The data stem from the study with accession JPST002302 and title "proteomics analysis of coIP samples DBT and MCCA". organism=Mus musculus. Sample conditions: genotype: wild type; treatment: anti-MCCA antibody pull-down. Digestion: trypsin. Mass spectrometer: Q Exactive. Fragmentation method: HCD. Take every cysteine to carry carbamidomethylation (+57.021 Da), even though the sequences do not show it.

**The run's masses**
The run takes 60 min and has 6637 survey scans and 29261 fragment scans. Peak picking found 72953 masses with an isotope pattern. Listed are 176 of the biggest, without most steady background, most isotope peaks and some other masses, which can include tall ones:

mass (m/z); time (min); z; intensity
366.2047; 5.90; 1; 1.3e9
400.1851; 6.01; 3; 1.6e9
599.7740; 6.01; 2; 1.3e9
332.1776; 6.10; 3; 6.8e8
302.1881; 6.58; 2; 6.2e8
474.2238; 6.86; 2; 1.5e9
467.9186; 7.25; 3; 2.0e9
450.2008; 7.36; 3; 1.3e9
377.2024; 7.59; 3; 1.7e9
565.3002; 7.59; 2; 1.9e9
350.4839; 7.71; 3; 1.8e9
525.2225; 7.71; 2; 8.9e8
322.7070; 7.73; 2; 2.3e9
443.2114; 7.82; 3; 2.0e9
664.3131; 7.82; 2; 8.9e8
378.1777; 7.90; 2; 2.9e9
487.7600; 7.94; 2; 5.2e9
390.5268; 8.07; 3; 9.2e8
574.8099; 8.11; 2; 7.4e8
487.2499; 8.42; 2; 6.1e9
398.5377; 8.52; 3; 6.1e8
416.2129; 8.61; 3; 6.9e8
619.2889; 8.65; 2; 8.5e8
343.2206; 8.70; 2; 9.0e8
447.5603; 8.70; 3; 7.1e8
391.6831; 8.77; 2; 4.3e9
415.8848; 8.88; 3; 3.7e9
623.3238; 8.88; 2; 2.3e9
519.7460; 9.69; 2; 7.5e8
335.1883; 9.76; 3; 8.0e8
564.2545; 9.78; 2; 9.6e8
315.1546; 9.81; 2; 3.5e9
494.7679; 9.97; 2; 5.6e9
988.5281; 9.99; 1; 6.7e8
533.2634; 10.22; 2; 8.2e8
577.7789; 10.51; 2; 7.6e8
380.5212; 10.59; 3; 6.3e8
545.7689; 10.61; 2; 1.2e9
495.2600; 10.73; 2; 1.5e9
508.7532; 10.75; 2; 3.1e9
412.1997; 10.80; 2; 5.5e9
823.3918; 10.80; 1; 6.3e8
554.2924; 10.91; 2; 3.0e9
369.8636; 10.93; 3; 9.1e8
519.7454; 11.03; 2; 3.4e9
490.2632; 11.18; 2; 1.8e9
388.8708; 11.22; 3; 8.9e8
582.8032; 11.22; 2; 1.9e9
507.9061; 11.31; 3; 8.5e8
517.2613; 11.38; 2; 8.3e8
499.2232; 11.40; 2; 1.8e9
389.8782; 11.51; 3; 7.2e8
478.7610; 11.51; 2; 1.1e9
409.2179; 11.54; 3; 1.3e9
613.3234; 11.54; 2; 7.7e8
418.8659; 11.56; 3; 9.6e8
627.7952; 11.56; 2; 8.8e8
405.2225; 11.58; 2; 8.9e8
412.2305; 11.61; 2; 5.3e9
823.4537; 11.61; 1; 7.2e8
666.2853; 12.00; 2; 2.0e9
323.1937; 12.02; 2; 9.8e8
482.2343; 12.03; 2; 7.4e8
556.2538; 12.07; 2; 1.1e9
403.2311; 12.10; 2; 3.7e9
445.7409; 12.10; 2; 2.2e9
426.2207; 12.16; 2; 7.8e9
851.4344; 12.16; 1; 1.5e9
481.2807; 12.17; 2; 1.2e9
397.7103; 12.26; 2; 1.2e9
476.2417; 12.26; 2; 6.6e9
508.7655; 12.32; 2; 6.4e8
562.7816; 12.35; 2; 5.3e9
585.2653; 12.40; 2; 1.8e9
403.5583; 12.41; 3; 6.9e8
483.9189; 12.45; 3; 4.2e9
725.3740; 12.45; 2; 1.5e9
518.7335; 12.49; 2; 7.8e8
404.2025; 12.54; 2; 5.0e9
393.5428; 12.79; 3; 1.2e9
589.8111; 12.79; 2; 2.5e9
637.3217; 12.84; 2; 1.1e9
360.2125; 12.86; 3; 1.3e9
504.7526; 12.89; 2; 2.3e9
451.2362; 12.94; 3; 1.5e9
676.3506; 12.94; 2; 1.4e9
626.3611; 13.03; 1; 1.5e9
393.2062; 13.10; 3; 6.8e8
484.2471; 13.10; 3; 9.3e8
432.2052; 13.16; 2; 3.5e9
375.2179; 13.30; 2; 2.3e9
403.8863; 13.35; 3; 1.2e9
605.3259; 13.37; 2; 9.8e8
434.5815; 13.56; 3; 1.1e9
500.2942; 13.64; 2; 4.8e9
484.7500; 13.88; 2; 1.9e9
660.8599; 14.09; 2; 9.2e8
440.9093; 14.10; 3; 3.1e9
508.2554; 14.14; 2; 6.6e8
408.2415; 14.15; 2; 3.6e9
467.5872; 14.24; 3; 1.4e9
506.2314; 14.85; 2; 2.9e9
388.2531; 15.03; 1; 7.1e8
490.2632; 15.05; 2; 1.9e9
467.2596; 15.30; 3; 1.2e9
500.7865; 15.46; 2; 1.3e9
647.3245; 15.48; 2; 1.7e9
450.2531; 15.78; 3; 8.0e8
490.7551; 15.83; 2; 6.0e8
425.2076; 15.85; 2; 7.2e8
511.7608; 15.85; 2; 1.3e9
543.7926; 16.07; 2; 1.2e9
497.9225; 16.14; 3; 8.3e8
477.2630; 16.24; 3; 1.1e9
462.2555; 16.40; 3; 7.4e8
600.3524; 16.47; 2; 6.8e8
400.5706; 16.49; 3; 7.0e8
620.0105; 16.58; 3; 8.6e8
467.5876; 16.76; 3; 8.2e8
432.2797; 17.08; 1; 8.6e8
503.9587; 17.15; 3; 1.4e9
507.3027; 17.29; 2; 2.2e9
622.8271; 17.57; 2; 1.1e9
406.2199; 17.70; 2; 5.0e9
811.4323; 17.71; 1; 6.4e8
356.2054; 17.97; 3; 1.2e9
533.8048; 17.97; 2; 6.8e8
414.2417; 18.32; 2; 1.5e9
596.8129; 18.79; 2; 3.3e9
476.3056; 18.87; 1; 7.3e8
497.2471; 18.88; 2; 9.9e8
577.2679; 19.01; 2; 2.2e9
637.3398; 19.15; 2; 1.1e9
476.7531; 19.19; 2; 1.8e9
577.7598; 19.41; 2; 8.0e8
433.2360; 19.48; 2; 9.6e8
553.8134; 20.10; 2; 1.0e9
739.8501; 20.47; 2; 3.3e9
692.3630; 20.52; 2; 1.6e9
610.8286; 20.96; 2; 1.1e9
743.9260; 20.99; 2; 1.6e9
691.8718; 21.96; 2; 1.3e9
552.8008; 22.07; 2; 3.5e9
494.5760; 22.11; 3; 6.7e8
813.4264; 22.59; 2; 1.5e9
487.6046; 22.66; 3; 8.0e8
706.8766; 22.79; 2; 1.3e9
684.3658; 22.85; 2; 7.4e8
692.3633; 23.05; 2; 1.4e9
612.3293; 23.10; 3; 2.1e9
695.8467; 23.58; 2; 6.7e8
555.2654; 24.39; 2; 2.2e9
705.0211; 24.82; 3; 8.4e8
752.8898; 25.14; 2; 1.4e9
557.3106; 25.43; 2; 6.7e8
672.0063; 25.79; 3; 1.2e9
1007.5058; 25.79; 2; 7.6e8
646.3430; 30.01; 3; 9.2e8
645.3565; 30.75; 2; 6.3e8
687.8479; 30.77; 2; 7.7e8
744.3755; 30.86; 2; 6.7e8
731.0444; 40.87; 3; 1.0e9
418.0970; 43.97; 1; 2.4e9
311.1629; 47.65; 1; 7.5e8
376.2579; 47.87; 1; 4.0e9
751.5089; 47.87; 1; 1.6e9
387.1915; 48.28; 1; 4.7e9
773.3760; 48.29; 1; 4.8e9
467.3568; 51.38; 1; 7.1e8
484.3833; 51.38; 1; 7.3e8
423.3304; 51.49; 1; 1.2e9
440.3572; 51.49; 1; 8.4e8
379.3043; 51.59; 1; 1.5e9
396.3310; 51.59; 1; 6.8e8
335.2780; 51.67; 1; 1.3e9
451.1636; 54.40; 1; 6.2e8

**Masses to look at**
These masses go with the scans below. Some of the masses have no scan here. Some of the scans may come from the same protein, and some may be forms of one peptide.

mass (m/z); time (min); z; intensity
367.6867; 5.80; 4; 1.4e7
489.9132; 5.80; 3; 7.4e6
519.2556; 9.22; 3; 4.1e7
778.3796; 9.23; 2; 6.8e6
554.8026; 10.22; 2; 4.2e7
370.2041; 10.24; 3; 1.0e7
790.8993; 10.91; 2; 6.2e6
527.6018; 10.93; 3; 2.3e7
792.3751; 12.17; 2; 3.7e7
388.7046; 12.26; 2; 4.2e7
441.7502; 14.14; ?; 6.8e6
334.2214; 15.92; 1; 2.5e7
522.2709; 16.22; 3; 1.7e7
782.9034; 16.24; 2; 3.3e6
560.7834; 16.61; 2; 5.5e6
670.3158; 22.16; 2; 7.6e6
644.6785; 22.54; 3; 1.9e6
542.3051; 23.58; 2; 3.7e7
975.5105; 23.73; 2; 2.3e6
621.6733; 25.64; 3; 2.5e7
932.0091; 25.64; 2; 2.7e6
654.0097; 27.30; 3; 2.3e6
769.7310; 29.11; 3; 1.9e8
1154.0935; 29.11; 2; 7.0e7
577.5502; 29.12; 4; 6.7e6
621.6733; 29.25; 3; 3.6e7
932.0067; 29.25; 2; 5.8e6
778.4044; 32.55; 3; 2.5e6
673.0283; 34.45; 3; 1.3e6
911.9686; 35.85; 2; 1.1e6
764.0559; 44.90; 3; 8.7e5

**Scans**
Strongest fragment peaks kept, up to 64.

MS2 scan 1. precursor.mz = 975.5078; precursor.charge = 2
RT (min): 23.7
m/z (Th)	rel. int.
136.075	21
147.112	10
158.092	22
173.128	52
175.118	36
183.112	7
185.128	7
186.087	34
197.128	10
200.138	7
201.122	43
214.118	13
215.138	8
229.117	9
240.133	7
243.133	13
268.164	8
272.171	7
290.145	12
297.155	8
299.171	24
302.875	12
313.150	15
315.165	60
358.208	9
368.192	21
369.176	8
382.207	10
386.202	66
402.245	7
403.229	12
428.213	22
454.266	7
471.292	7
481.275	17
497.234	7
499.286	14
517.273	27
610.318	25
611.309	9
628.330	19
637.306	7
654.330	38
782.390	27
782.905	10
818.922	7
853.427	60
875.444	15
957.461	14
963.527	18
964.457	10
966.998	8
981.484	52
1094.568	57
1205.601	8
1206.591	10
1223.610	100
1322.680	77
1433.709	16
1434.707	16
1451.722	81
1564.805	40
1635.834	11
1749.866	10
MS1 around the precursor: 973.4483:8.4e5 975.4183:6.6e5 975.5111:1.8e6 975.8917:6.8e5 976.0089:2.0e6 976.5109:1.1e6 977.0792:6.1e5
Peak annotations: 290.145 y2 | 403.229 y3 | 517.273 y4 | 654.330 y5 | 782.390 y6 | 853.427 y7 | 981.484 y8 | 1094.568 y9 | 1223.610 y10 | 1322.680 y11 | 1451.722 y12 | 1564.805 y13 | 782.905 y13++ | 1635.834 y14 | 875.444 y15++ | 201.122 b2 | 315.165 b3 | 386.202 b4 | 499.286 b5 | 628.330 b6 | 637.306 y5-NH3 | 964.457 y8-NH3 | 1205.601 y10-H2O | 1206.591 y10-NH3 | 1433.709 y12-H2O | 183.112 b2-H2O | 297.155 b3-H2O | 368.192 b4-H2O | 369.176 b4-NH3 | 481.275 b5-H2O | 610.318 b6-H2O | 173.128 a2 | 358.208 a4 | 471.292 a5 | 966.998 parent-NH3++ | 158.092 internal-NA-CO | 185.128 internal-AL | 186.087 internal-NA | 214.118 internal-VN | 215.138 internal-LE-CO | 229.117 internal-EV | 243.133 internal-LE | 299.171 internal-NAL | 428.213 internal-NALE | 1434.707 y12-H2O M+1
Matches: {"TVNALEVELQAQHNLRD": 0.99}

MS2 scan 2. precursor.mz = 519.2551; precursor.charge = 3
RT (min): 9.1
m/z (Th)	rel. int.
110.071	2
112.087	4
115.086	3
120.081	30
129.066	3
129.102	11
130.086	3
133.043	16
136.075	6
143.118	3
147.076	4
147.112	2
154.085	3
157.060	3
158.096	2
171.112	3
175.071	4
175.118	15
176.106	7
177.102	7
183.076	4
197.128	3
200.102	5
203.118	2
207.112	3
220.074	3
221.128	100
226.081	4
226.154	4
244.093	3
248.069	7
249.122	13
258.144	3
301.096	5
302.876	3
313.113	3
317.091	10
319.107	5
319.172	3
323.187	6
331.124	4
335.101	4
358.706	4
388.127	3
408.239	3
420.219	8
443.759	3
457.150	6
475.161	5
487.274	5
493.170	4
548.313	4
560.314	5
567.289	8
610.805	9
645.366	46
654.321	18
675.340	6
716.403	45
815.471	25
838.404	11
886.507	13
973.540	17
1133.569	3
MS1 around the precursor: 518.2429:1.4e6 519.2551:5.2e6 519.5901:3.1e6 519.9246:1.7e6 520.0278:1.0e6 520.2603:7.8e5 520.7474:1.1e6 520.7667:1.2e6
Peak annotations: 175.118 y1 | 319.172 y3 | 420.219 y4 | 548.313 y5 | 645.366 y6 | 323.187 y6++ | 716.403 y7 | 358.706 y7++ | 815.471 y8 | 408.239 y8++ | 886.507 y9 | 443.759 y9++ | 973.540 y10 | 487.274 y10++ | 1133.569 y11 | 567.289 y11++ | 610.805 y12++ | 654.321 y13++ | 249.122 b2 | 221.128 a2 | 143.118 internal-AV-CO | 147.076 internal-SS-CO | 157.060 internal-SS-H2O | 171.112 internal-AV | 175.071 internal-SS | 220.074 internal-SC-CO | 226.154 internal-PK | 248.069 internal-SC | 258.144 internal-SAV | 301.096 internal-CSA-H2O | 317.091 internal-SSC-H2O | 319.107 internal-CSA | 335.101 internal-SSC | 112.087 imm(R-NH3) | 120.081 imm(F) | 133.043 imm(C(cam))
Matches: {"TFSSCSAVAPKTGSR": 0.99}

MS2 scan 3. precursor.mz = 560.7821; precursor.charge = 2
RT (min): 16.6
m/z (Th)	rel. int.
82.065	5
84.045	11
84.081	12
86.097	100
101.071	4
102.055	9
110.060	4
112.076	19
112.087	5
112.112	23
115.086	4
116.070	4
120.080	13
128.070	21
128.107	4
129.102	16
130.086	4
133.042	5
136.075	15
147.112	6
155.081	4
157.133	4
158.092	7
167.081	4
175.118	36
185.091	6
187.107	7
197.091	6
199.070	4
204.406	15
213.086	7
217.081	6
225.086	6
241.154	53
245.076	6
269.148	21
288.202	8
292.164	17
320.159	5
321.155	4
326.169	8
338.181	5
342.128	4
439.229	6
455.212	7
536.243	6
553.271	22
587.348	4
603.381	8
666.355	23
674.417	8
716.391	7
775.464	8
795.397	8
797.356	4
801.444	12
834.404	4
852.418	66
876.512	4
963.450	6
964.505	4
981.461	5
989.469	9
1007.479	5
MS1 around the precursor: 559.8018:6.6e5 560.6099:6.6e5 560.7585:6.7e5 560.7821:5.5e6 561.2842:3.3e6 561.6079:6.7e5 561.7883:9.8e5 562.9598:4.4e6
Peak annotations: 175.118 y1 | 338.181 y2 | 439.229 y3 | 553.271 y4 | 666.355 y5 | 795.397 y6 | 852.418 y7 | 981.461 y8 | 269.148 b2 | 326.169 b3 | 455.212 b4 | 158.092 y1-NH3 | 321.155 y2-NH3 | 536.243 y4-NH3 | 834.404 y7-H2O | 963.450 y8-H2O | 112.112 a1 | 241.154 a2 | 84.045 imm(E-H2O) | 86.097 imm(L/I) | 102.055 imm(E) | 112.087 imm(R-NH3) | 136.075 imm(Y)
Matches: {"[+26.0157]-LEGEINTYR": 0.80, "something else": 0.20}

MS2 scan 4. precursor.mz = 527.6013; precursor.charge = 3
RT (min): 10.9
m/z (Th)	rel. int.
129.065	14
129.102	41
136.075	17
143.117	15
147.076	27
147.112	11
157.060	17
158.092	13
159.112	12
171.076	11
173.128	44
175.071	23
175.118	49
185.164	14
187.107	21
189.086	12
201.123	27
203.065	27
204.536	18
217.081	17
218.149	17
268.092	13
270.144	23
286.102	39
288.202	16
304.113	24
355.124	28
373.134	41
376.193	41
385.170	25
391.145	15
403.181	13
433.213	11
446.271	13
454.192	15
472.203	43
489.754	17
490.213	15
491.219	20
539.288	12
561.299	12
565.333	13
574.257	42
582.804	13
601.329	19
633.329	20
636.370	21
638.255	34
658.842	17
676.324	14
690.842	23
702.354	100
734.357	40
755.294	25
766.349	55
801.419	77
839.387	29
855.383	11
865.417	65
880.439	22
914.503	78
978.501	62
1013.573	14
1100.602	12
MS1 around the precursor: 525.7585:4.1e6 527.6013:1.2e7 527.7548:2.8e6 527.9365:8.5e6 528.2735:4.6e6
Peak annotations: 175.118 y1 | 376.193 y3 | 491.219 y4 | 638.255 y5 | 766.349 y6 | 865.417 y7 | 433.213 y7++ | 978.501 y8 | 489.754 y8++ | 539.288 y9++ | 582.804 y10++ | 633.329 y11++ | 690.842 y12++ | 734.357 y13++ | 201.123 b2 | 158.092 y1-NH3 | 574.257 y5-CH4SO | 702.354 y6-CH4SO | 801.419 y7-CH4SO | 914.503 y8-CH4SO | 1013.573 y9-CH4SO | 1100.602 y10-CH4SO | 601.329 y11-CH4SO++ | 658.842 y12-CH4SO++ | 173.128 a2 | 286.102 internal-SDT-H2O | 304.113 internal-SDT | 391.145 internal-SDTS | 403.181 internal-DTSV
Matches: {"ISDTSVIVKM[+15.9949]DNSR": 0.99}

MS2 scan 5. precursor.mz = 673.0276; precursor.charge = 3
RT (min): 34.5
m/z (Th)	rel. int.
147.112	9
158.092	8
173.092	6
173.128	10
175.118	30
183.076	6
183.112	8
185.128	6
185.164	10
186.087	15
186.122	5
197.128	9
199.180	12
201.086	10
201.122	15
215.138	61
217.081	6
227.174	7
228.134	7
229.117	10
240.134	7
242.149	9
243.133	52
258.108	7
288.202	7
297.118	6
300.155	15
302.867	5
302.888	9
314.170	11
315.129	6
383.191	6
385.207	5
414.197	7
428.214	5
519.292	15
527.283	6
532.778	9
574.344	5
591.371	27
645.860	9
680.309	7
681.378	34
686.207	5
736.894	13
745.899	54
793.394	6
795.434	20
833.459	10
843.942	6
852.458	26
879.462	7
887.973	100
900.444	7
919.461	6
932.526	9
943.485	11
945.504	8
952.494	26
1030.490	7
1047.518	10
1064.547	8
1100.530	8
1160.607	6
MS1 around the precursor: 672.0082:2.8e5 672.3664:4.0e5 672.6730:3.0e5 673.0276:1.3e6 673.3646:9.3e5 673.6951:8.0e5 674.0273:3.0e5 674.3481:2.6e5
Peak annotations: 175.118 y1 | 591.371 y4 | 1064.547 y8 | 532.778 y8++ | 645.860 y10++ | 681.378 y11++ | 745.899 y12++ | 795.434 y13++ | 852.458 y14++ | 887.973 y15++ | 952.494 y16++ | 243.133 b2 | 314.170 b3 | 428.214 b4 | 527.283 b5 | 158.092 y1-NH3 | 574.344 y4-NH3 | 919.461 y7-NH3 | 1047.518 y8-NH3 | 1160.607 y9-NH3 | 736.894 y12-H2O++ | 843.942 y14-NH3++ | 879.462 y15-NH3++ | 943.485 y16-H2O++ | 215.138 a2 | 173.092 internal-EA-CO | 183.076 internal-EA-H2O | 185.128 internal-AL | 186.087 internal-AN | 199.180 internal-LI-CO | 201.086 internal-EA | 201.122 internal-VE-CO | 217.081 internal-TD | 227.174 internal-LI | 229.117 internal-VE | 242.149 internal-IQ | 258.108 internal-QE | 297.118 internal-EAN-H2O | 300.155 internal-VEA | 315.129 internal-EAN | 414.197 internal-EANV
Matches: {"LEANVEALIQETDFLRR": 0.99}

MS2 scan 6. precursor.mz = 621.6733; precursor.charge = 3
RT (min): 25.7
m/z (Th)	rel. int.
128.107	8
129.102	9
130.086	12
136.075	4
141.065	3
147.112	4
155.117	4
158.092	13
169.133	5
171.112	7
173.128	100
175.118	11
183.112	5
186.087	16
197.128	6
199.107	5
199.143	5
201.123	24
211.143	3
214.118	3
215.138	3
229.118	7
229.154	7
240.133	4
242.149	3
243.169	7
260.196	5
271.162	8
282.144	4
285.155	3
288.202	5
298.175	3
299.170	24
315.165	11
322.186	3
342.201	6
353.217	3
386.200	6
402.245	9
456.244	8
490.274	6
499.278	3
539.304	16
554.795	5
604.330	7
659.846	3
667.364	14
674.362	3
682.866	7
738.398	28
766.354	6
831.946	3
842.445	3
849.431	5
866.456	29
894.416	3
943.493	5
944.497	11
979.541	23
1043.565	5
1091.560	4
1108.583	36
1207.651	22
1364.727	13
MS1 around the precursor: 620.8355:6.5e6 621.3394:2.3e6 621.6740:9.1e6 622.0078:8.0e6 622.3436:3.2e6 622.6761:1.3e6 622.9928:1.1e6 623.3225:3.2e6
Peak annotations: 175.118 y1 | 288.202 y2 | 402.245 y3 | 539.304 y4 | 667.364 y5 | 738.398 y6 | 866.456 y7 | 979.541 y8 | 490.274 y8++ | 1108.583 y9 | 554.795 y9++ | 1364.727 y11 | 682.866 y11++ | 831.946 y14++ | 201.123 b2 | 315.165 b3 | 386.200 b4 | 158.092 y1-NH3 | 849.431 y7-NH3 | 1091.560 y9-NH3 | 183.112 b2-H2O | 173.128 a2 | 186.087 internal-NA | 214.118 internal-VN | 242.149 internal-LQ | 285.155 internal-VNA | 299.170 internal-NAL | 499.278 internal-LE[+14.0157]IE
Matches: {"TVNALE[+14.0157]IELQAQHNLR": 0.85, "something else": 0.15}

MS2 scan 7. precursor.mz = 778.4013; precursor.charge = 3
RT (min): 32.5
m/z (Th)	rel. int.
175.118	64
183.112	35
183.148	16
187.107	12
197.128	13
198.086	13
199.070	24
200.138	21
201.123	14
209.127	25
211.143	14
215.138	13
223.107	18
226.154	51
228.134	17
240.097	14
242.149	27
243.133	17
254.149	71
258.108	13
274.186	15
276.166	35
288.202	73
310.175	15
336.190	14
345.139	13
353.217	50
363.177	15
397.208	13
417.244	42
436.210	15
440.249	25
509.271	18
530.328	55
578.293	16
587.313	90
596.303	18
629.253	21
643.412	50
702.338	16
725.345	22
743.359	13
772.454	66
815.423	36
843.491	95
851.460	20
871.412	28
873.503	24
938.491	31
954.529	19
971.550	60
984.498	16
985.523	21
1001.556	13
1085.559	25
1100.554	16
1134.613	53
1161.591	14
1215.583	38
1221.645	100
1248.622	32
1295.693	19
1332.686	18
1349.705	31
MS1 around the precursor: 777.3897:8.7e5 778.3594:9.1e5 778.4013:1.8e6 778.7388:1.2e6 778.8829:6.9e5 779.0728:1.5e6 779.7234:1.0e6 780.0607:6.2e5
Peak annotations: 175.118 y1 | 288.202 y2 | 417.244 y3 | 209.127 y3++ | 530.328 y4 | 643.412 y5 | 772.454 y6 | 843.491 y7 | 971.550 y8 | 1134.613 y9 | 1221.645 y10 | 1349.705 y11 | 254.149 b2 | 353.217 b3 | 440.249 b4 | 743.359 b7 | 871.412 b8 | 984.498 b9 | 954.529 y8-NH3 | 1332.686 y11-NH3 | 336.190 b3-NH3 | 509.271 b5-H2O | 596.303 b6-H2O | 725.345 b7-H2O | 226.154 a2 | 187.107 internal-VS | 215.138 internal-EI-CO | 240.097 internal-EQ-H2O | 242.149 internal-QL | 243.133 internal-EI | 258.108 internal-EQ | 345.139 internal-SEQ
Matches: {"[+26.0157]-QVVSSSEQLQSYQAEIIELR": 0.90}

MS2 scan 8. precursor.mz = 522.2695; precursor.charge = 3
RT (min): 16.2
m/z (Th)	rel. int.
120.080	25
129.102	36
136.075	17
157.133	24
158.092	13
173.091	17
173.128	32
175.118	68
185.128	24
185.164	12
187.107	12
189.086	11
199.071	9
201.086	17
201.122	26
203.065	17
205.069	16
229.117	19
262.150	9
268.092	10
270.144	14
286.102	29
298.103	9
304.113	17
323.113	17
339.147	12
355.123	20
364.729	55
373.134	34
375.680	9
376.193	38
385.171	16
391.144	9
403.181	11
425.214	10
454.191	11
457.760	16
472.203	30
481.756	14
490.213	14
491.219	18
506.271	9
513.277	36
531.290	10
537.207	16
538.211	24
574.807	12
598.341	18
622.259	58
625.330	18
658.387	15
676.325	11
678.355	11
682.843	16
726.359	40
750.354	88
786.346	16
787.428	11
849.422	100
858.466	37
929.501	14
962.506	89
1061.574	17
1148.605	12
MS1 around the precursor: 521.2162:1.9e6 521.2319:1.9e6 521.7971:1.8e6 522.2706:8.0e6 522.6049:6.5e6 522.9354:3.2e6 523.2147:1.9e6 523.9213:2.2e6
Compared with scan 4, the neutral mass is about 16.00 Da lighter. Recurring here: scan 4's b2, y1, y3 and y4. Moved by the same mass, divided by the ion's charge: scan 4's y5 to 622.259, y6 to 750.354, y7 to 849.422, y7++ to 425.214, y8 to 962.506.
Peak annotations: 175.118 y1 | 262.150 y2 | 376.193 y3 | 491.219 y4 | 622.259 y5 | 750.354 y6 | 375.680 y6++ | 849.422 y7 | 425.214 y7++ | 962.506 y8 | 481.756 y8++ | 1061.574 y9 | 531.290 y9++ | 1148.605 y10 | 574.807 y10++ | 625.330 y11++ | 682.843 y12++ | 726.359 y13++ | 201.122 b2 | 158.092 y1-NH3 | 173.128 a2 | 187.107 internal-SV | 189.086 internal-TS | 203.065 internal-SD | 286.102 internal-SDT-H2O | 304.113 internal-SDT | 391.144 internal-SDTS | 403.181 internal-DTSV
Matches: {"ISDTSVIVKMDNSR": 0.99}

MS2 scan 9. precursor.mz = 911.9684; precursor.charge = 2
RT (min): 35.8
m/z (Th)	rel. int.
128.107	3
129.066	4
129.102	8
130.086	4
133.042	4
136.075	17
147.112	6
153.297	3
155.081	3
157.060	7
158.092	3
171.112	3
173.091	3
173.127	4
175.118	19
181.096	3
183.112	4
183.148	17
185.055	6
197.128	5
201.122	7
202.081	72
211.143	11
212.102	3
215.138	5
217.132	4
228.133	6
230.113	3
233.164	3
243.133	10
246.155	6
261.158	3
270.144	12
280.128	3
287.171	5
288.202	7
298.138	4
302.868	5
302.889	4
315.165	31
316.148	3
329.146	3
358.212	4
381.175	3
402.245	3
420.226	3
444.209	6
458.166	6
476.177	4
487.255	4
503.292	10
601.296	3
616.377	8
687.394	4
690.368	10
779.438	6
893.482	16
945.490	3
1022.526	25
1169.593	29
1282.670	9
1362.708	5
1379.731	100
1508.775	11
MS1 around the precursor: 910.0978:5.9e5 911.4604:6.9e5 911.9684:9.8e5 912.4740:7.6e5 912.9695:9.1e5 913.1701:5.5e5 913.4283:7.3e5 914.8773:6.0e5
Peak annotations: nothing assigned
Matches: unassigned

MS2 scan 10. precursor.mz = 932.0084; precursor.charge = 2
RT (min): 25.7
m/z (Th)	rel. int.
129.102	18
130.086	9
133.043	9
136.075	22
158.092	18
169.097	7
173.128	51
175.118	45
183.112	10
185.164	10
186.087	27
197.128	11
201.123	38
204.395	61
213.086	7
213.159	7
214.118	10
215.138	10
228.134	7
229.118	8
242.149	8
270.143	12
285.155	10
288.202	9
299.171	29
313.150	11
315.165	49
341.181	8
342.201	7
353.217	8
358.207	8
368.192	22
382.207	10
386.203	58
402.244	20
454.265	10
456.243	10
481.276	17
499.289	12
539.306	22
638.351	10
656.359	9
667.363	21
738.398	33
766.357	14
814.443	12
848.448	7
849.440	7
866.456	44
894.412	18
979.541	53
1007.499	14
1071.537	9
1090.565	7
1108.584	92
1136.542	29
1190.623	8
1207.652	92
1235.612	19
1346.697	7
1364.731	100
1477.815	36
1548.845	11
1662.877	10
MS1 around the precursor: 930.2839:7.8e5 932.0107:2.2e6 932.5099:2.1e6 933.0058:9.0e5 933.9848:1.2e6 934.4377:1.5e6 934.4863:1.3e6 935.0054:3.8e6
The same neutral mass as scan 6, at another charge and at about the same time. Recurring here: scan 6's y3, y4, y5, y6, y7, y8, y9 and y11.
Peak annotations: 175.118 y1 | 288.202 y2 | 402.244 y3 | 539.306 y4 | 667.363 y5 | 738.398 y6 | 866.456 y7 | 979.541 y8 | 1108.584 y9 | 1364.731 y11 | 1477.815 y12 | 1548.845 y13 | 1662.877 y14 | 201.123 b2 | 315.165 b3 | 386.203 b4 | 499.289 b5 | 158.092 y1-NH3 | 1090.565 y9-H2O | 183.112 b2-H2O | 368.192 b4-H2O | 481.276 b5-H2O | 173.128 a2 | 358.207 a4 | 186.087 internal-NA | 214.118 internal-VN | 228.134 internal-NL | 242.149 internal-LQ | 285.155 internal-VNA | 299.171 internal-NAL
Matches: {"TVNALE[+14.0157]IELQAQHNLR": 0.90}

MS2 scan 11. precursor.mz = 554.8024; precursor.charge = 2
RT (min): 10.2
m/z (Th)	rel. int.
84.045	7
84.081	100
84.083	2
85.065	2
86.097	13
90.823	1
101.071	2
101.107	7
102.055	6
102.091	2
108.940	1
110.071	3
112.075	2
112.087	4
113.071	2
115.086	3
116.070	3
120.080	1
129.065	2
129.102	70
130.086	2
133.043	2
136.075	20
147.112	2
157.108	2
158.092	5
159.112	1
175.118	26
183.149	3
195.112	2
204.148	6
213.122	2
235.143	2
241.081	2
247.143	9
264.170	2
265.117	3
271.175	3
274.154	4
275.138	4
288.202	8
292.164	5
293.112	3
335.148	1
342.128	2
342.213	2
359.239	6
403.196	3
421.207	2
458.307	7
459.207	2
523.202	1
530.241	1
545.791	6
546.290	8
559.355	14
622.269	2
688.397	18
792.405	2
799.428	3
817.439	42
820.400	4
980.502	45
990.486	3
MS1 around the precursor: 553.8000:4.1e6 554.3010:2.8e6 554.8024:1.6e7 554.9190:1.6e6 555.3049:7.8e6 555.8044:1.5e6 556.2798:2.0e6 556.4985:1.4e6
Peak annotations: 175.118 y1 | 288.202 y2 | 458.307 y4 | 688.397 y6 | 817.439 y7 | 980.502 y8 | 292.164 b2 | 421.207 b3 | 157.108 y1-H2O | 158.092 y1-NH3 | 271.175 y2-NH3 | 799.428 y7-H2O | 274.154 b2-H2O | 275.138 b2-NH3 | 403.196 b3-H2O | 101.107 a1 | 264.170 a2 | 546.290 parent-NH3++ | 265.117 internal-YE-CO | 293.112 internal-YE | 523.202 internal-YETE | 84.045 imm(E-H2O) | 84.081 imm(K-NH3) | 86.097 imm(L/I) | 102.055 imm(E) | 112.087 imm(R-NH3) | 136.075 imm(Y)
Matches: {"KYETELGLR": 0.98}

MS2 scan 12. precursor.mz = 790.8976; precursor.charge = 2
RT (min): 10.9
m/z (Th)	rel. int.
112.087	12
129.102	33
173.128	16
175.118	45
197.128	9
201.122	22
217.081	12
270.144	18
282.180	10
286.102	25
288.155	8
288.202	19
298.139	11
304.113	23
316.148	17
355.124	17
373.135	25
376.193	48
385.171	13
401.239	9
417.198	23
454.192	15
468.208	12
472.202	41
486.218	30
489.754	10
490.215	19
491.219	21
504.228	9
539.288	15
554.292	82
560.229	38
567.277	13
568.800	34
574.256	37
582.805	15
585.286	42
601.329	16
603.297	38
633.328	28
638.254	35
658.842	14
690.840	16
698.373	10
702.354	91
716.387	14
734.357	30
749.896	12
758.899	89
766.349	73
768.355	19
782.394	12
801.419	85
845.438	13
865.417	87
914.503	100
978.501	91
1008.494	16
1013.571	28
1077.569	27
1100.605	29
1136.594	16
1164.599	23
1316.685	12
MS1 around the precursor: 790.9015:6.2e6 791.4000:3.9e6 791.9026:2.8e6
The same neutral mass as scan 4, at another charge and at about the same time. Recurring here: scan 4's y7, y8, y8++, y9++, y10++, y11++, y12++ and y13++.
Peak annotations: 175.118 y1 | 376.193 y3 | 491.219 y4 | 638.254 y5 | 766.349 y6 | 865.417 y7 | 978.501 y8 | 489.754 y8++ | 1077.569 y9 | 539.288 y9++ | 1164.599 y10 | 582.805 y10++ | 633.328 y11++ | 690.840 y12++ | 734.357 y13++ | 201.122 b2 | 316.148 b3 | 417.198 b4 | 504.228 b5 | 603.297 b6 | 716.387 b7 | 574.256 y5-CH4SO | 702.354 y6-CH4SO | 801.419 y7-CH4SO | 914.503 y8-CH4SO | 1013.571 y9-CH4SO | 1100.605 y10-CH4SO | 601.329 y11-CH4SO++ | 1316.685 y12-CH4SO | 658.842 y12-CH4SO++ | 298.139 b3-H2O | 486.218 b5-H2O | 585.286 b6-H2O | 698.373 b7-H2O | 173.128 a2 | 288.155 a3 | 758.899 parent-CH4SO++ | 217.081 internal-DT | 286.102 internal-SDT-H2O | 304.113 internal-SDT | 401.239 internal-TSVI | 112.087 imm(R-NH3)
Matches: {"ISDTSVIVKM[+15.9949]DNSR": 0.99}

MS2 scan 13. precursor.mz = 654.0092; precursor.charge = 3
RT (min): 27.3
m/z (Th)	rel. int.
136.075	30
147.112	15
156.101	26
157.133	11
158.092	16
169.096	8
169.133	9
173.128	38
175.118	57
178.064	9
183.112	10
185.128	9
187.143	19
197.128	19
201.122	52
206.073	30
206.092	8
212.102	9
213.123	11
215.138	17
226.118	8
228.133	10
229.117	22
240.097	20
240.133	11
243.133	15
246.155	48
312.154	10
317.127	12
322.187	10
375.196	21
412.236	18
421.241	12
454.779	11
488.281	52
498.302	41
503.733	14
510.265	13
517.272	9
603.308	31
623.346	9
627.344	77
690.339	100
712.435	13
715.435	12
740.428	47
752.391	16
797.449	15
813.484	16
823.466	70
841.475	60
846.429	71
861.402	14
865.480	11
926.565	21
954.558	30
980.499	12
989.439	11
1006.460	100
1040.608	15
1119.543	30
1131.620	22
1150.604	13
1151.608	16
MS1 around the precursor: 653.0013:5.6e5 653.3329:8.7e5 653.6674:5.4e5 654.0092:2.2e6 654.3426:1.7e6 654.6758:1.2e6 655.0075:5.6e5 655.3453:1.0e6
Peak annotations: 175.118 y1 | 246.155 y2 | 375.196 y3 | 488.281 y4 | 603.308 y5 | 690.339 y6 | 846.429 y7 | 1006.460 y8 | 503.733 y8++ | 1119.543 y9 | 498.302 b4 | 627.344 b5 | 740.428 b6 | 841.475 b7 | 421.241 b7++ | 954.558 b8 | 158.092 y1-NH3 | 989.439 y8-NH3 | 823.466 b7-H2O | 412.236 b7-H2O++ | 712.435 a6 | 813.484 a7 | 926.565 a8 | 187.143 internal-LT-CO | 197.128 internal-LT-H2O | 201.122 internal-LD-CO | 215.138 internal-LT | 229.117 internal-LD | 243.133 internal-EL | 317.127 internal-CK[+27.9949]
Matches: {"RILDELTLCK[+27.9949]SDLEAR": 0.90}

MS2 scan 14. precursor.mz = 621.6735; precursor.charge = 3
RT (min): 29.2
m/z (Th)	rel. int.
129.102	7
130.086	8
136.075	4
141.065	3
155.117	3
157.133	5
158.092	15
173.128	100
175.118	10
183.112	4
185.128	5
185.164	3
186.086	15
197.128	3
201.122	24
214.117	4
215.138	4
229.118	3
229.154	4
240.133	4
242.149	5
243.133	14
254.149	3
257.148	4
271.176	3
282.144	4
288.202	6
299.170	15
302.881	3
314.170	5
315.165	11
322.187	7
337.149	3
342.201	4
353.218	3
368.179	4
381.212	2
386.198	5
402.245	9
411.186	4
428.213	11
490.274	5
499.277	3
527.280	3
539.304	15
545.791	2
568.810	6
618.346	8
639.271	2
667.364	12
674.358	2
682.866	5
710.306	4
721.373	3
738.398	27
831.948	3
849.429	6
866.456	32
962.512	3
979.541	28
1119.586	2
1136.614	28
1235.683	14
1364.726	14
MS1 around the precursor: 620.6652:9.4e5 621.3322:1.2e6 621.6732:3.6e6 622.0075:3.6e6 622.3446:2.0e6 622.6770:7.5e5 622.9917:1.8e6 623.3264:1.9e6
Same precursor as scan 6, but 3 min later. A modification may sit on another residue here, which would move the fragments between the two sites. The peaks in common include that scan's y5, y6, y7, y8, y8++, y11, y11++ and y14++.
Peak annotations: 175.118 y1 | 288.202 y2 | 402.245 y3 | 539.304 y4 | 667.364 y5 | 738.398 y6 | 866.456 y7 | 979.541 y8 | 490.274 y8++ | 1235.683 y10 | 618.346 y10++ | 1364.726 y11 | 682.866 y11++ | 831.948 y14++ | 201.122 b2 | 315.165 b3 | 386.198 b4 | 158.092 y1-NH3 | 271.176 y2-NH3 | 721.373 y6-NH3 | 849.429 y7-NH3 | 962.512 y8-NH3 | 674.358 y11-NH3++ | 183.112 b2-H2O | 173.128 a2 | 157.133 internal-AL-CO | 185.128 internal-AL | 186.086 internal-NA | 214.117 internal-VN | 215.138 internal-LE-CO | 229.154 internal-IE[+14.0157]-CO | 242.149 internal-LQ | 243.133 internal-LE | 257.148 internal-IE[+14.0157] | 299.170 internal-NAL | 314.170 internal-ALE | 428.213 internal-NALE | 499.277 internal-LEIE[+14.0157]
Matches: {"TVNALEIE[+14.0157]LQAQHNLR": 0.85, "something else": 0.15}

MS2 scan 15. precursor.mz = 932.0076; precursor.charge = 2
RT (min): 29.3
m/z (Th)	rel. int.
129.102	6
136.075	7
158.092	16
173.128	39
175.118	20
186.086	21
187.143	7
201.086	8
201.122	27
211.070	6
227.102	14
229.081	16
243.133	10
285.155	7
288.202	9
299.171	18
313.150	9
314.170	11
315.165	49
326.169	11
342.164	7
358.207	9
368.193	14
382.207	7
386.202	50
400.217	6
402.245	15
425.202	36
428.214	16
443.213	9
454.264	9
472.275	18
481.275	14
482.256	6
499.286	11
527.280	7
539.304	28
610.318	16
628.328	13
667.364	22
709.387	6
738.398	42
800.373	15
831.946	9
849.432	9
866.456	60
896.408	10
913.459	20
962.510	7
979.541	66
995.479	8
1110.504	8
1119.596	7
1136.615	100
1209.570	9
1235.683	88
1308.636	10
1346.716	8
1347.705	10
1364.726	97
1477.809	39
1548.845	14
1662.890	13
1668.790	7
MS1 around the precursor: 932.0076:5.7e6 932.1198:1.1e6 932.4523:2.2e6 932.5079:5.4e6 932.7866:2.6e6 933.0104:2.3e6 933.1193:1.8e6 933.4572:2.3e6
Same precursor as scan 10, but 4 min later. A modification may sit on another residue here, which would move the fragments between the two sites. Shared peaks include that scan's y5, y6, y7, y8, y11, y12, y13 and y14.
Peak annotations: 175.118 y1 | 288.202 y2 | 402.245 y3 | 539.304 y4 | 667.364 y5 | 738.398 y6 | 866.456 y7 | 979.541 y8 | 1235.683 y10 | 1364.726 y11 | 1477.809 y12 | 1548.845 y13 | 1662.890 y14 | 831.946 y14++ | 201.122 b2 | 315.165 b3 | 386.202 b4 | 499.286 b5 | 628.328 b6 | 158.092 y1-NH3 | 849.432 y7-NH3 | 962.510 y8-NH3 | 1346.716 y11-H2O | 1347.705 y11-NH3 | 368.193 b4-H2O | 481.275 b5-H2O | 482.256 b5-NH3 | 610.318 b6-H2O | 173.128 a2 | 358.207 a4 | 186.086 internal-NA | 243.133 internal-LE | 285.155 internal-VNA | 299.171 internal-NAL | 314.170 internal-ALE | 428.214 internal-NALE
Matches: {"TVNALEIE[+14.0157]LQAQHNLR": 0.90}

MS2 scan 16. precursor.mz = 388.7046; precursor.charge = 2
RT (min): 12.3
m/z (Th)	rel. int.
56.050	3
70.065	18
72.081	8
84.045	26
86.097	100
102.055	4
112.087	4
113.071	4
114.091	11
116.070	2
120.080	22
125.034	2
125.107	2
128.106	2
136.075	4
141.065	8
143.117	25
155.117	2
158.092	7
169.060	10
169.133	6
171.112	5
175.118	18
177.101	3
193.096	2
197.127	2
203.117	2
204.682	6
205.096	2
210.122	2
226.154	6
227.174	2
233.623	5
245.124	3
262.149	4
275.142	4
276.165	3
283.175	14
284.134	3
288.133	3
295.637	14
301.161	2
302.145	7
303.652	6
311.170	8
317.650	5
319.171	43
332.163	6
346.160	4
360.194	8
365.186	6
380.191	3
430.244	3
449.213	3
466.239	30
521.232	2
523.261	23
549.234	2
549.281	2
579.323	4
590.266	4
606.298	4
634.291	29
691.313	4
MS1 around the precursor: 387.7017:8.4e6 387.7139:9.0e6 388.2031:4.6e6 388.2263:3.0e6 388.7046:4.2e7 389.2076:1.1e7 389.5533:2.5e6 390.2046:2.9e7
Peak annotations: nothing assigned
Matches: not identified

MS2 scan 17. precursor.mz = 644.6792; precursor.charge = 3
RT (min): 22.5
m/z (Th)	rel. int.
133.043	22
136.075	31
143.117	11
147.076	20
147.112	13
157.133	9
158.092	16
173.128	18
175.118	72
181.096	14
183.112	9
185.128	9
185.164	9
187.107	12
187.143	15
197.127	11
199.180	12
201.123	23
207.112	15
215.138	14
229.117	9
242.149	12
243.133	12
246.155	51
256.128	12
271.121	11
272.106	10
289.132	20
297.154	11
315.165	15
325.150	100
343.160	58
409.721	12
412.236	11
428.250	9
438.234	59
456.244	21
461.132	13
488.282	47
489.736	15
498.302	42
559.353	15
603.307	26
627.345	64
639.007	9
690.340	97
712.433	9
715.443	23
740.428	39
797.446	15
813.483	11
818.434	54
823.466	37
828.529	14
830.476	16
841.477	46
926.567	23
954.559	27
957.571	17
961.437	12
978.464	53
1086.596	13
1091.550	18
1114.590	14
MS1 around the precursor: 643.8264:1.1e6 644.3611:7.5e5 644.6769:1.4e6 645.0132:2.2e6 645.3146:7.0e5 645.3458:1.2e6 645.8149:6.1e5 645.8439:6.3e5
Relative to scan 13, this peptide measures about 27.99 Da lighter. The peaks in common include scan 13's b6, b7, b8, y1, y2, y4, y5 and y6. Moved by the same mass, divided by the ion's charge: scan 13's y7 to 818.434, y8 to 978.464, y8++ to 489.736, y9 to 1091.550.
Peak annotations: 175.118 y1 | 246.155 y2 | 488.282 y4 | 603.307 y5 | 690.340 y6 | 818.434 y7 | 409.721 y7++ | 978.464 y8 | 489.736 y8++ | 1091.550 y9 | 498.302 b4 | 627.345 b5 | 740.428 b6 | 841.477 b7 | 954.559 b8 | 1114.590 b9 | 158.092 y1-NH3 | 961.437 y8-NH3 | 823.466 b7-H2O | 412.236 b7-H2O++ | 712.433 a6 | 813.483 a7 | 926.567 a8 | 1086.596 a9 | 639.007 parent-NH3+++ | 187.143 internal-LT-CO | 197.127 internal-LT-H2O | 201.123 internal-LD-CO | 215.138 internal-LT | 229.117 internal-LD | 243.133 internal-EL | 289.132 internal-CK | 133.043 imm(C(cam))
Matches: {"RILDELTLCKSDLEAR": 0.99}

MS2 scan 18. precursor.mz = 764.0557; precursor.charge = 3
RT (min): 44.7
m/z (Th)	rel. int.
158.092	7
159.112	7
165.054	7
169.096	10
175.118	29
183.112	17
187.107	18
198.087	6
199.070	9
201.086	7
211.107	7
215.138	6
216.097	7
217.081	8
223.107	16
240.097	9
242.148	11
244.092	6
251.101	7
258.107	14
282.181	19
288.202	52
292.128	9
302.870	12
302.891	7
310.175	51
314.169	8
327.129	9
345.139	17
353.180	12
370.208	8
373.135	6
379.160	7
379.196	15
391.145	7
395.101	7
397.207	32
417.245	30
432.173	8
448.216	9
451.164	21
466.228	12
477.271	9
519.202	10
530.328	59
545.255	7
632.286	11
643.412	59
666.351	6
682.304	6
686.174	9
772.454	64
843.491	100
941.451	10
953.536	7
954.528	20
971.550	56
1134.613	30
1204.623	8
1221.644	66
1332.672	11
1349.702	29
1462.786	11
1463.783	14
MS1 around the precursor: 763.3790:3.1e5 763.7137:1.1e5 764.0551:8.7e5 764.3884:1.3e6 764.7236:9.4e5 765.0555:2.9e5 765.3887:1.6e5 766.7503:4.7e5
Relative to scan 7, this peptide measures about 43.04 Da lighter. Shared peaks include scan 7's y4, y5, y6, y7, y8, y9, y10 and y11. Shifted by that mass: that scan's b2 to 211.107, b3 to 310.175, b4 to 397.207, b9 to 941.451.
Peak annotations: 175.118 y1 | 288.202 y2 | 417.245 y3 | 530.328 y4 | 643.412 y5 | 772.454 y6 | 843.491 y7 | 971.550 y8 | 1134.613 y9 | 1221.644 y10 | 1349.702 y11 | 1462.786 y12 | 211.107 b2 | 310.175 b3 | 397.207 b4 | 941.451 b9 | 158.092 y1-NH3 | 953.536 y8-H2O | 954.528 y8-NH3 | 477.271 y8-H2O++ | 1204.623 y10-NH3 | 1332.672 y11-NH3 | 666.351 y11-H2O++ | 379.196 b4-H2O | 466.228 b5-H2O | 682.304 b7-H2O | 183.112 a2 | 282.181 a3 | 159.112 internal-VS-CO | 169.096 internal-VS-H2O | 187.107 internal-VS | 198.087 internal-QS-H2O | 199.070 internal-SE-H2O | 201.086 internal-AE | 216.097 internal-QS | 217.081 internal-SE | 223.107 internal-SY-CO | 240.097 internal-EQ-H2O | 242.148 internal-QL | 251.101 internal-SY | 258.107 internal-EQ | 292.128 internal-YQ | 314.169 internal-AEI | 327.129 internal-SEQ-H2O | 345.139 internal-SEQ | 370.208 internal-QLQ | 379.160 internal-QSY | 391.145 internal-SSSE | 432.173 internal-SSEQ | 1463.783 y12 M+1
Matches: {"[-17.0265]-QVVSSSEQLQSYQAEIIELR": 0.99}

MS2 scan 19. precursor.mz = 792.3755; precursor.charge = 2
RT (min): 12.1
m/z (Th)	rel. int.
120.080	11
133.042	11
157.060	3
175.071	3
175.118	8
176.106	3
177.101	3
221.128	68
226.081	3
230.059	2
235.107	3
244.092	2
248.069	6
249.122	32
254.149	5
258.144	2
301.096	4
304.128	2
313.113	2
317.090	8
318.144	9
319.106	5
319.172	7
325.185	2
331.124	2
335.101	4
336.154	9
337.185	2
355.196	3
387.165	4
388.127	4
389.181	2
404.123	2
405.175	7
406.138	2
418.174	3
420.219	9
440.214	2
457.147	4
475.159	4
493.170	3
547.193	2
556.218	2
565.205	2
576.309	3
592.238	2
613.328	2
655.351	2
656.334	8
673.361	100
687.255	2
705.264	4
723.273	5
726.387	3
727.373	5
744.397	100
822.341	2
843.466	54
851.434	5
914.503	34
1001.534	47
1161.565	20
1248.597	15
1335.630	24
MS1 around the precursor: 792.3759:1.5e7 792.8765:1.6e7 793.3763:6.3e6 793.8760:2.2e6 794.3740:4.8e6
Relative to scan 2, this peptide measures about 27.99 Da heavier. Shared peaks include scan 2's b2, y1, y3 and y4. Moved by the same mass: that scan's y5 to 576.309, y6 to 673.361, y7 to 744.397, y8 to 843.466, y9 to 914.503.
Peak annotations: 175.118 y1 | 319.172 y3 | 420.219 y4 | 576.309 y5 | 673.361 y6 | 744.397 y7 | 843.466 y8 | 914.503 y9 | 1001.534 y10 | 1161.565 y11 | 1248.597 y12 | 1335.630 y13 | 249.122 b2 | 336.154 b3 | 655.351 y6-H2O | 656.334 y6-NH3 | 726.387 y7-H2O | 727.373 y7-NH3 | 318.144 b3-H2O | 405.175 b4-H2O | 565.205 b5-H2O | 723.273 b7-H2O | 822.341 b8-H2O | 221.128 a2 | 157.060 internal-SS-H2O | 175.071 internal-SS | 230.059 internal-SC-H2O | 235.107 internal-FS | 248.069 internal-SC | 254.149 internal-PK[+27.9949] | 258.144 internal-K[+27.9949]T | 301.096 internal-CSA-H2O | 317.090 internal-SSC-H2O | 319.106 internal-CSA | 325.185 internal-APK[+27.9949] | 335.101 internal-SSC | 337.185 internal-PK[+27.9949]T-H2O | 355.196 internal-PK[+27.9949]T | 406.138 internal-SCSA | 418.174 internal-CSAV | 120.080 imm(F) | 133.042 imm(C(cam))
Matches: {"TFSSCSAVAPK[+27.9949]TGSR": 0.90}

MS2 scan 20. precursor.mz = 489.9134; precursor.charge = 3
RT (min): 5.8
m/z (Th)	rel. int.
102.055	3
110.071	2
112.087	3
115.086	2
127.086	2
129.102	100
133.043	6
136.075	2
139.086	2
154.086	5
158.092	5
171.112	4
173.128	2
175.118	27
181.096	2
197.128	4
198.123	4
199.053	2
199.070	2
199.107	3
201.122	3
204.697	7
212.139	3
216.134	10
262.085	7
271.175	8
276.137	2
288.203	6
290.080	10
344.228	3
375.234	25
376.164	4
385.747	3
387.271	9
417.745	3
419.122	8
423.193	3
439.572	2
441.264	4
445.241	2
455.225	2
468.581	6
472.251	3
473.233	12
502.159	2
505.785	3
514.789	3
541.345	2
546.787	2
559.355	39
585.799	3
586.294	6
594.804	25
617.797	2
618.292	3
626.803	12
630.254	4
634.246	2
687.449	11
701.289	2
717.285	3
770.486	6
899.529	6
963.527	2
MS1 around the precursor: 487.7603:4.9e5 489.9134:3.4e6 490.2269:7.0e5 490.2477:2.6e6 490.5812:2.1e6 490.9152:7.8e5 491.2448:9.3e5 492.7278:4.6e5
Peak annotations: 175.118 y1 | 288.203 y2 | 387.271 y3 | 559.355 y5 | 687.449 y6 | 344.228 y6++ | 417.745 y7++ | 963.527 y8 | 546.787 y9++ | 626.803 y10++ | 216.134 b2 | 376.164 b3 | 634.246 b5 | 158.092 y1-NH3 | 271.175 y2-NH3 | 541.345 y5-H2O | 770.486 y7-CH4SO | 385.747 y7-CH4SO++ | 899.529 y8-CH4SO | 514.789 y9-CH4SO++ | 594.804 y10-CH4SO++ | 617.797 y10-H2O++ | 618.292 y10-NH3++ | 198.123 b2-H2O | 199.107 b2-NH3 | 717.285 b6-CH4SO | 468.581 parent-CH4SO+++ | 419.122 internal-CEE | 102.055 imm(E) | 112.087 imm(R-NH3) | 133.043 imm(C(cam))
Matches: {"SKCEEM[+15.9949]KATVIR": 0.99}

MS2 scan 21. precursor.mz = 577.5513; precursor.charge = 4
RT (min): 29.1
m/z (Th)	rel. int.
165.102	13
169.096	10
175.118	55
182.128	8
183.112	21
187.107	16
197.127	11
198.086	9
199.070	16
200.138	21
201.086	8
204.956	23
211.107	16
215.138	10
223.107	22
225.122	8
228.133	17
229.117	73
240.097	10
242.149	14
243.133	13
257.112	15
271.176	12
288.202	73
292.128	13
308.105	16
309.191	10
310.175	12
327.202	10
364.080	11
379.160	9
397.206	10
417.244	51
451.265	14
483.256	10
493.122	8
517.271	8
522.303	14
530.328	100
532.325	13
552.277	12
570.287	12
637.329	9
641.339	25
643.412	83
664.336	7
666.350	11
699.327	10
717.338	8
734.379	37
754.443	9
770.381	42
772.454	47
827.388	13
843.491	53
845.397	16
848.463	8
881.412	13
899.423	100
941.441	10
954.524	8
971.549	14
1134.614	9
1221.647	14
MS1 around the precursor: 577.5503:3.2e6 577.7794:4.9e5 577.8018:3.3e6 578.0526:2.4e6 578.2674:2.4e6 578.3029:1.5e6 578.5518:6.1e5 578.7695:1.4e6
Compared with scan 18, the neutral mass is about 17.03 Da heavier. The peaks in common include that scan's y3, y4, y5, y6, y7, y8, y9 and y10. Moved by the same mass: scan 18's b2 to 228.133, b3 to 327.202.
Peak annotations: 175.118 y1 | 288.202 y2 | 417.244 y3 | 530.328 y4 | 643.412 y5 | 772.454 y6 | 843.491 y7 | 971.549 y8 | 1134.614 y9 | 1221.647 y10 | 228.133 b2 | 327.202 b3 | 717.338 b7 | 845.397 b8 | 271.176 y2-NH3 | 754.443 y6-H2O | 954.524 y8-NH3 | 666.350 y11-H2O++ | 211.107 b2-NH3 | 309.191 b3-H2O | 310.175 b3-NH3 | 397.206 b4-NH3 | 483.256 b5-H2O | 570.287 b6-H2O | 699.327 b7-H2O | 827.388 b8-H2O | 200.138 a2 | 169.096 internal-VS-H2O | 187.107 internal-VS | 201.086 internal-AE | 215.138 internal-EI-CO | 225.122 internal-EI-H2O | 242.149 internal-QL | 243.133 internal-EI | 292.128 internal-YQ | 379.160 internal-QSY
Matches: {"QVVSSSEQLQSYQAEIIELR": 0.99}

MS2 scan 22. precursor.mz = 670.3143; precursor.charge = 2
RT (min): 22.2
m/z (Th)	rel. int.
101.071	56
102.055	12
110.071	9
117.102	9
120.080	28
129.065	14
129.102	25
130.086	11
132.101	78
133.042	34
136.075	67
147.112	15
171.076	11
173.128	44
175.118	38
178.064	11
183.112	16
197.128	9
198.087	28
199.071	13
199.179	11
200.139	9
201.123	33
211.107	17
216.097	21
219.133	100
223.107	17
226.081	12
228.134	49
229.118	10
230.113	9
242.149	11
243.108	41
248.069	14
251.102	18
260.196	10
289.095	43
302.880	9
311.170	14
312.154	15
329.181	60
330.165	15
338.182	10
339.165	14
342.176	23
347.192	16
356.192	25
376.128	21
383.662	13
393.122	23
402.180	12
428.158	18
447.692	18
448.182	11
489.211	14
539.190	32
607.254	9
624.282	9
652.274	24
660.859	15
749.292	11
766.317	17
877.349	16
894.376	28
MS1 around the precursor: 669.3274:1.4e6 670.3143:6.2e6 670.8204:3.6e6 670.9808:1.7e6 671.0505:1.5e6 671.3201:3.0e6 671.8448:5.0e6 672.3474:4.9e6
Peak annotations: 132.101 y1 | 219.133 y2 | 347.192 y3 | 251.102 b2 | 539.190 b4 | 652.274 b5 | 766.317 b6 | 894.376 b7 | 201.123 y2-H2O | 329.181 y3-H2O | 330.165 y3-NH3 | 393.122 b3-H2O | 749.292 b6-NH3 | 877.349 b7-NH3 | 223.107 a2 | 624.282 a5 | 342.176 internal-NQV | 356.192 internal-QLN | 376.128 internal-SCQ | 402.180 internal-CQL | 489.211 internal-SCQL | 101.071 imm(Q) | 133.042 imm(C(cam)) | 136.075 imm(Y)
Matches: {"YSCQLNQVQSL": 0.99}

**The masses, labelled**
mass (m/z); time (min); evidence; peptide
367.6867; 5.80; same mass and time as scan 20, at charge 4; SKCEEM[+15.9949]KATVIR
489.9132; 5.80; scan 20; SKCEEM[+15.9949]KATVIR
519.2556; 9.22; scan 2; TFSSCSAVAPKTGSR
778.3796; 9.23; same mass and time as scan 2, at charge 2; TFSSCSAVAPKTGSR
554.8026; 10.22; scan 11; KYETELGLR
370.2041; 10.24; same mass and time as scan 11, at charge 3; KYETELGLR
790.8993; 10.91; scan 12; ISDTSVIVKM[+15.9949]DNSR
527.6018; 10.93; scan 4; ISDTSVIVKM[+15.9949]DNSR
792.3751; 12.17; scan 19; TFSSCSAVAPK[+27.9949]TGSR
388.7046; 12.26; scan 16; not assigned
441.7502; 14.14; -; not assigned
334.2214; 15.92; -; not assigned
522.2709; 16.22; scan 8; ISDTSVIVKMDNSR
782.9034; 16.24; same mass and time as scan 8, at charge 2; ISDTSVIVKMDNSR
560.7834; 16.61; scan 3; [+26.0157]-LEGEINTYR (uncertain)
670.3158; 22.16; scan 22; YSCQLNQVQSL
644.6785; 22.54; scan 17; RILDELTLCKSDLEAR
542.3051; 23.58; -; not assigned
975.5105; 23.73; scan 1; TVNALEVELQAQHNLRD
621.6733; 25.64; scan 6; TVNALE[+14.0157]IELQAQHNLR
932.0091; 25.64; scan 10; TVNALE[+14.0157]IELQAQHNLR
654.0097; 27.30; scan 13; RILDELTLCK[+27.9949]SDLEAR
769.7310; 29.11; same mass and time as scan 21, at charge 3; QVVSSSEQLQSYQAEIIELR
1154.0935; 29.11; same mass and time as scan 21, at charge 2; QVVSSSEQLQSYQAEIIELR
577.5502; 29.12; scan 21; QVVSSSEQLQSYQAEIIELR
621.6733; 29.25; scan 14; TVNALEIE[+14.0157]LQAQHNLR
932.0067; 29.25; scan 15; TVNALEIE[+14.0157]LQAQHNLR
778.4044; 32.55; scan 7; [+26.0157]-QVVSSSEQLQSYQAEIIELR
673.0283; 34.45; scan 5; LEANVEALIQETDFLRR
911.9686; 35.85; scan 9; not assigned
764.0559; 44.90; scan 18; [-17.0265]-QVVSSSEQLQSYQAEIIELR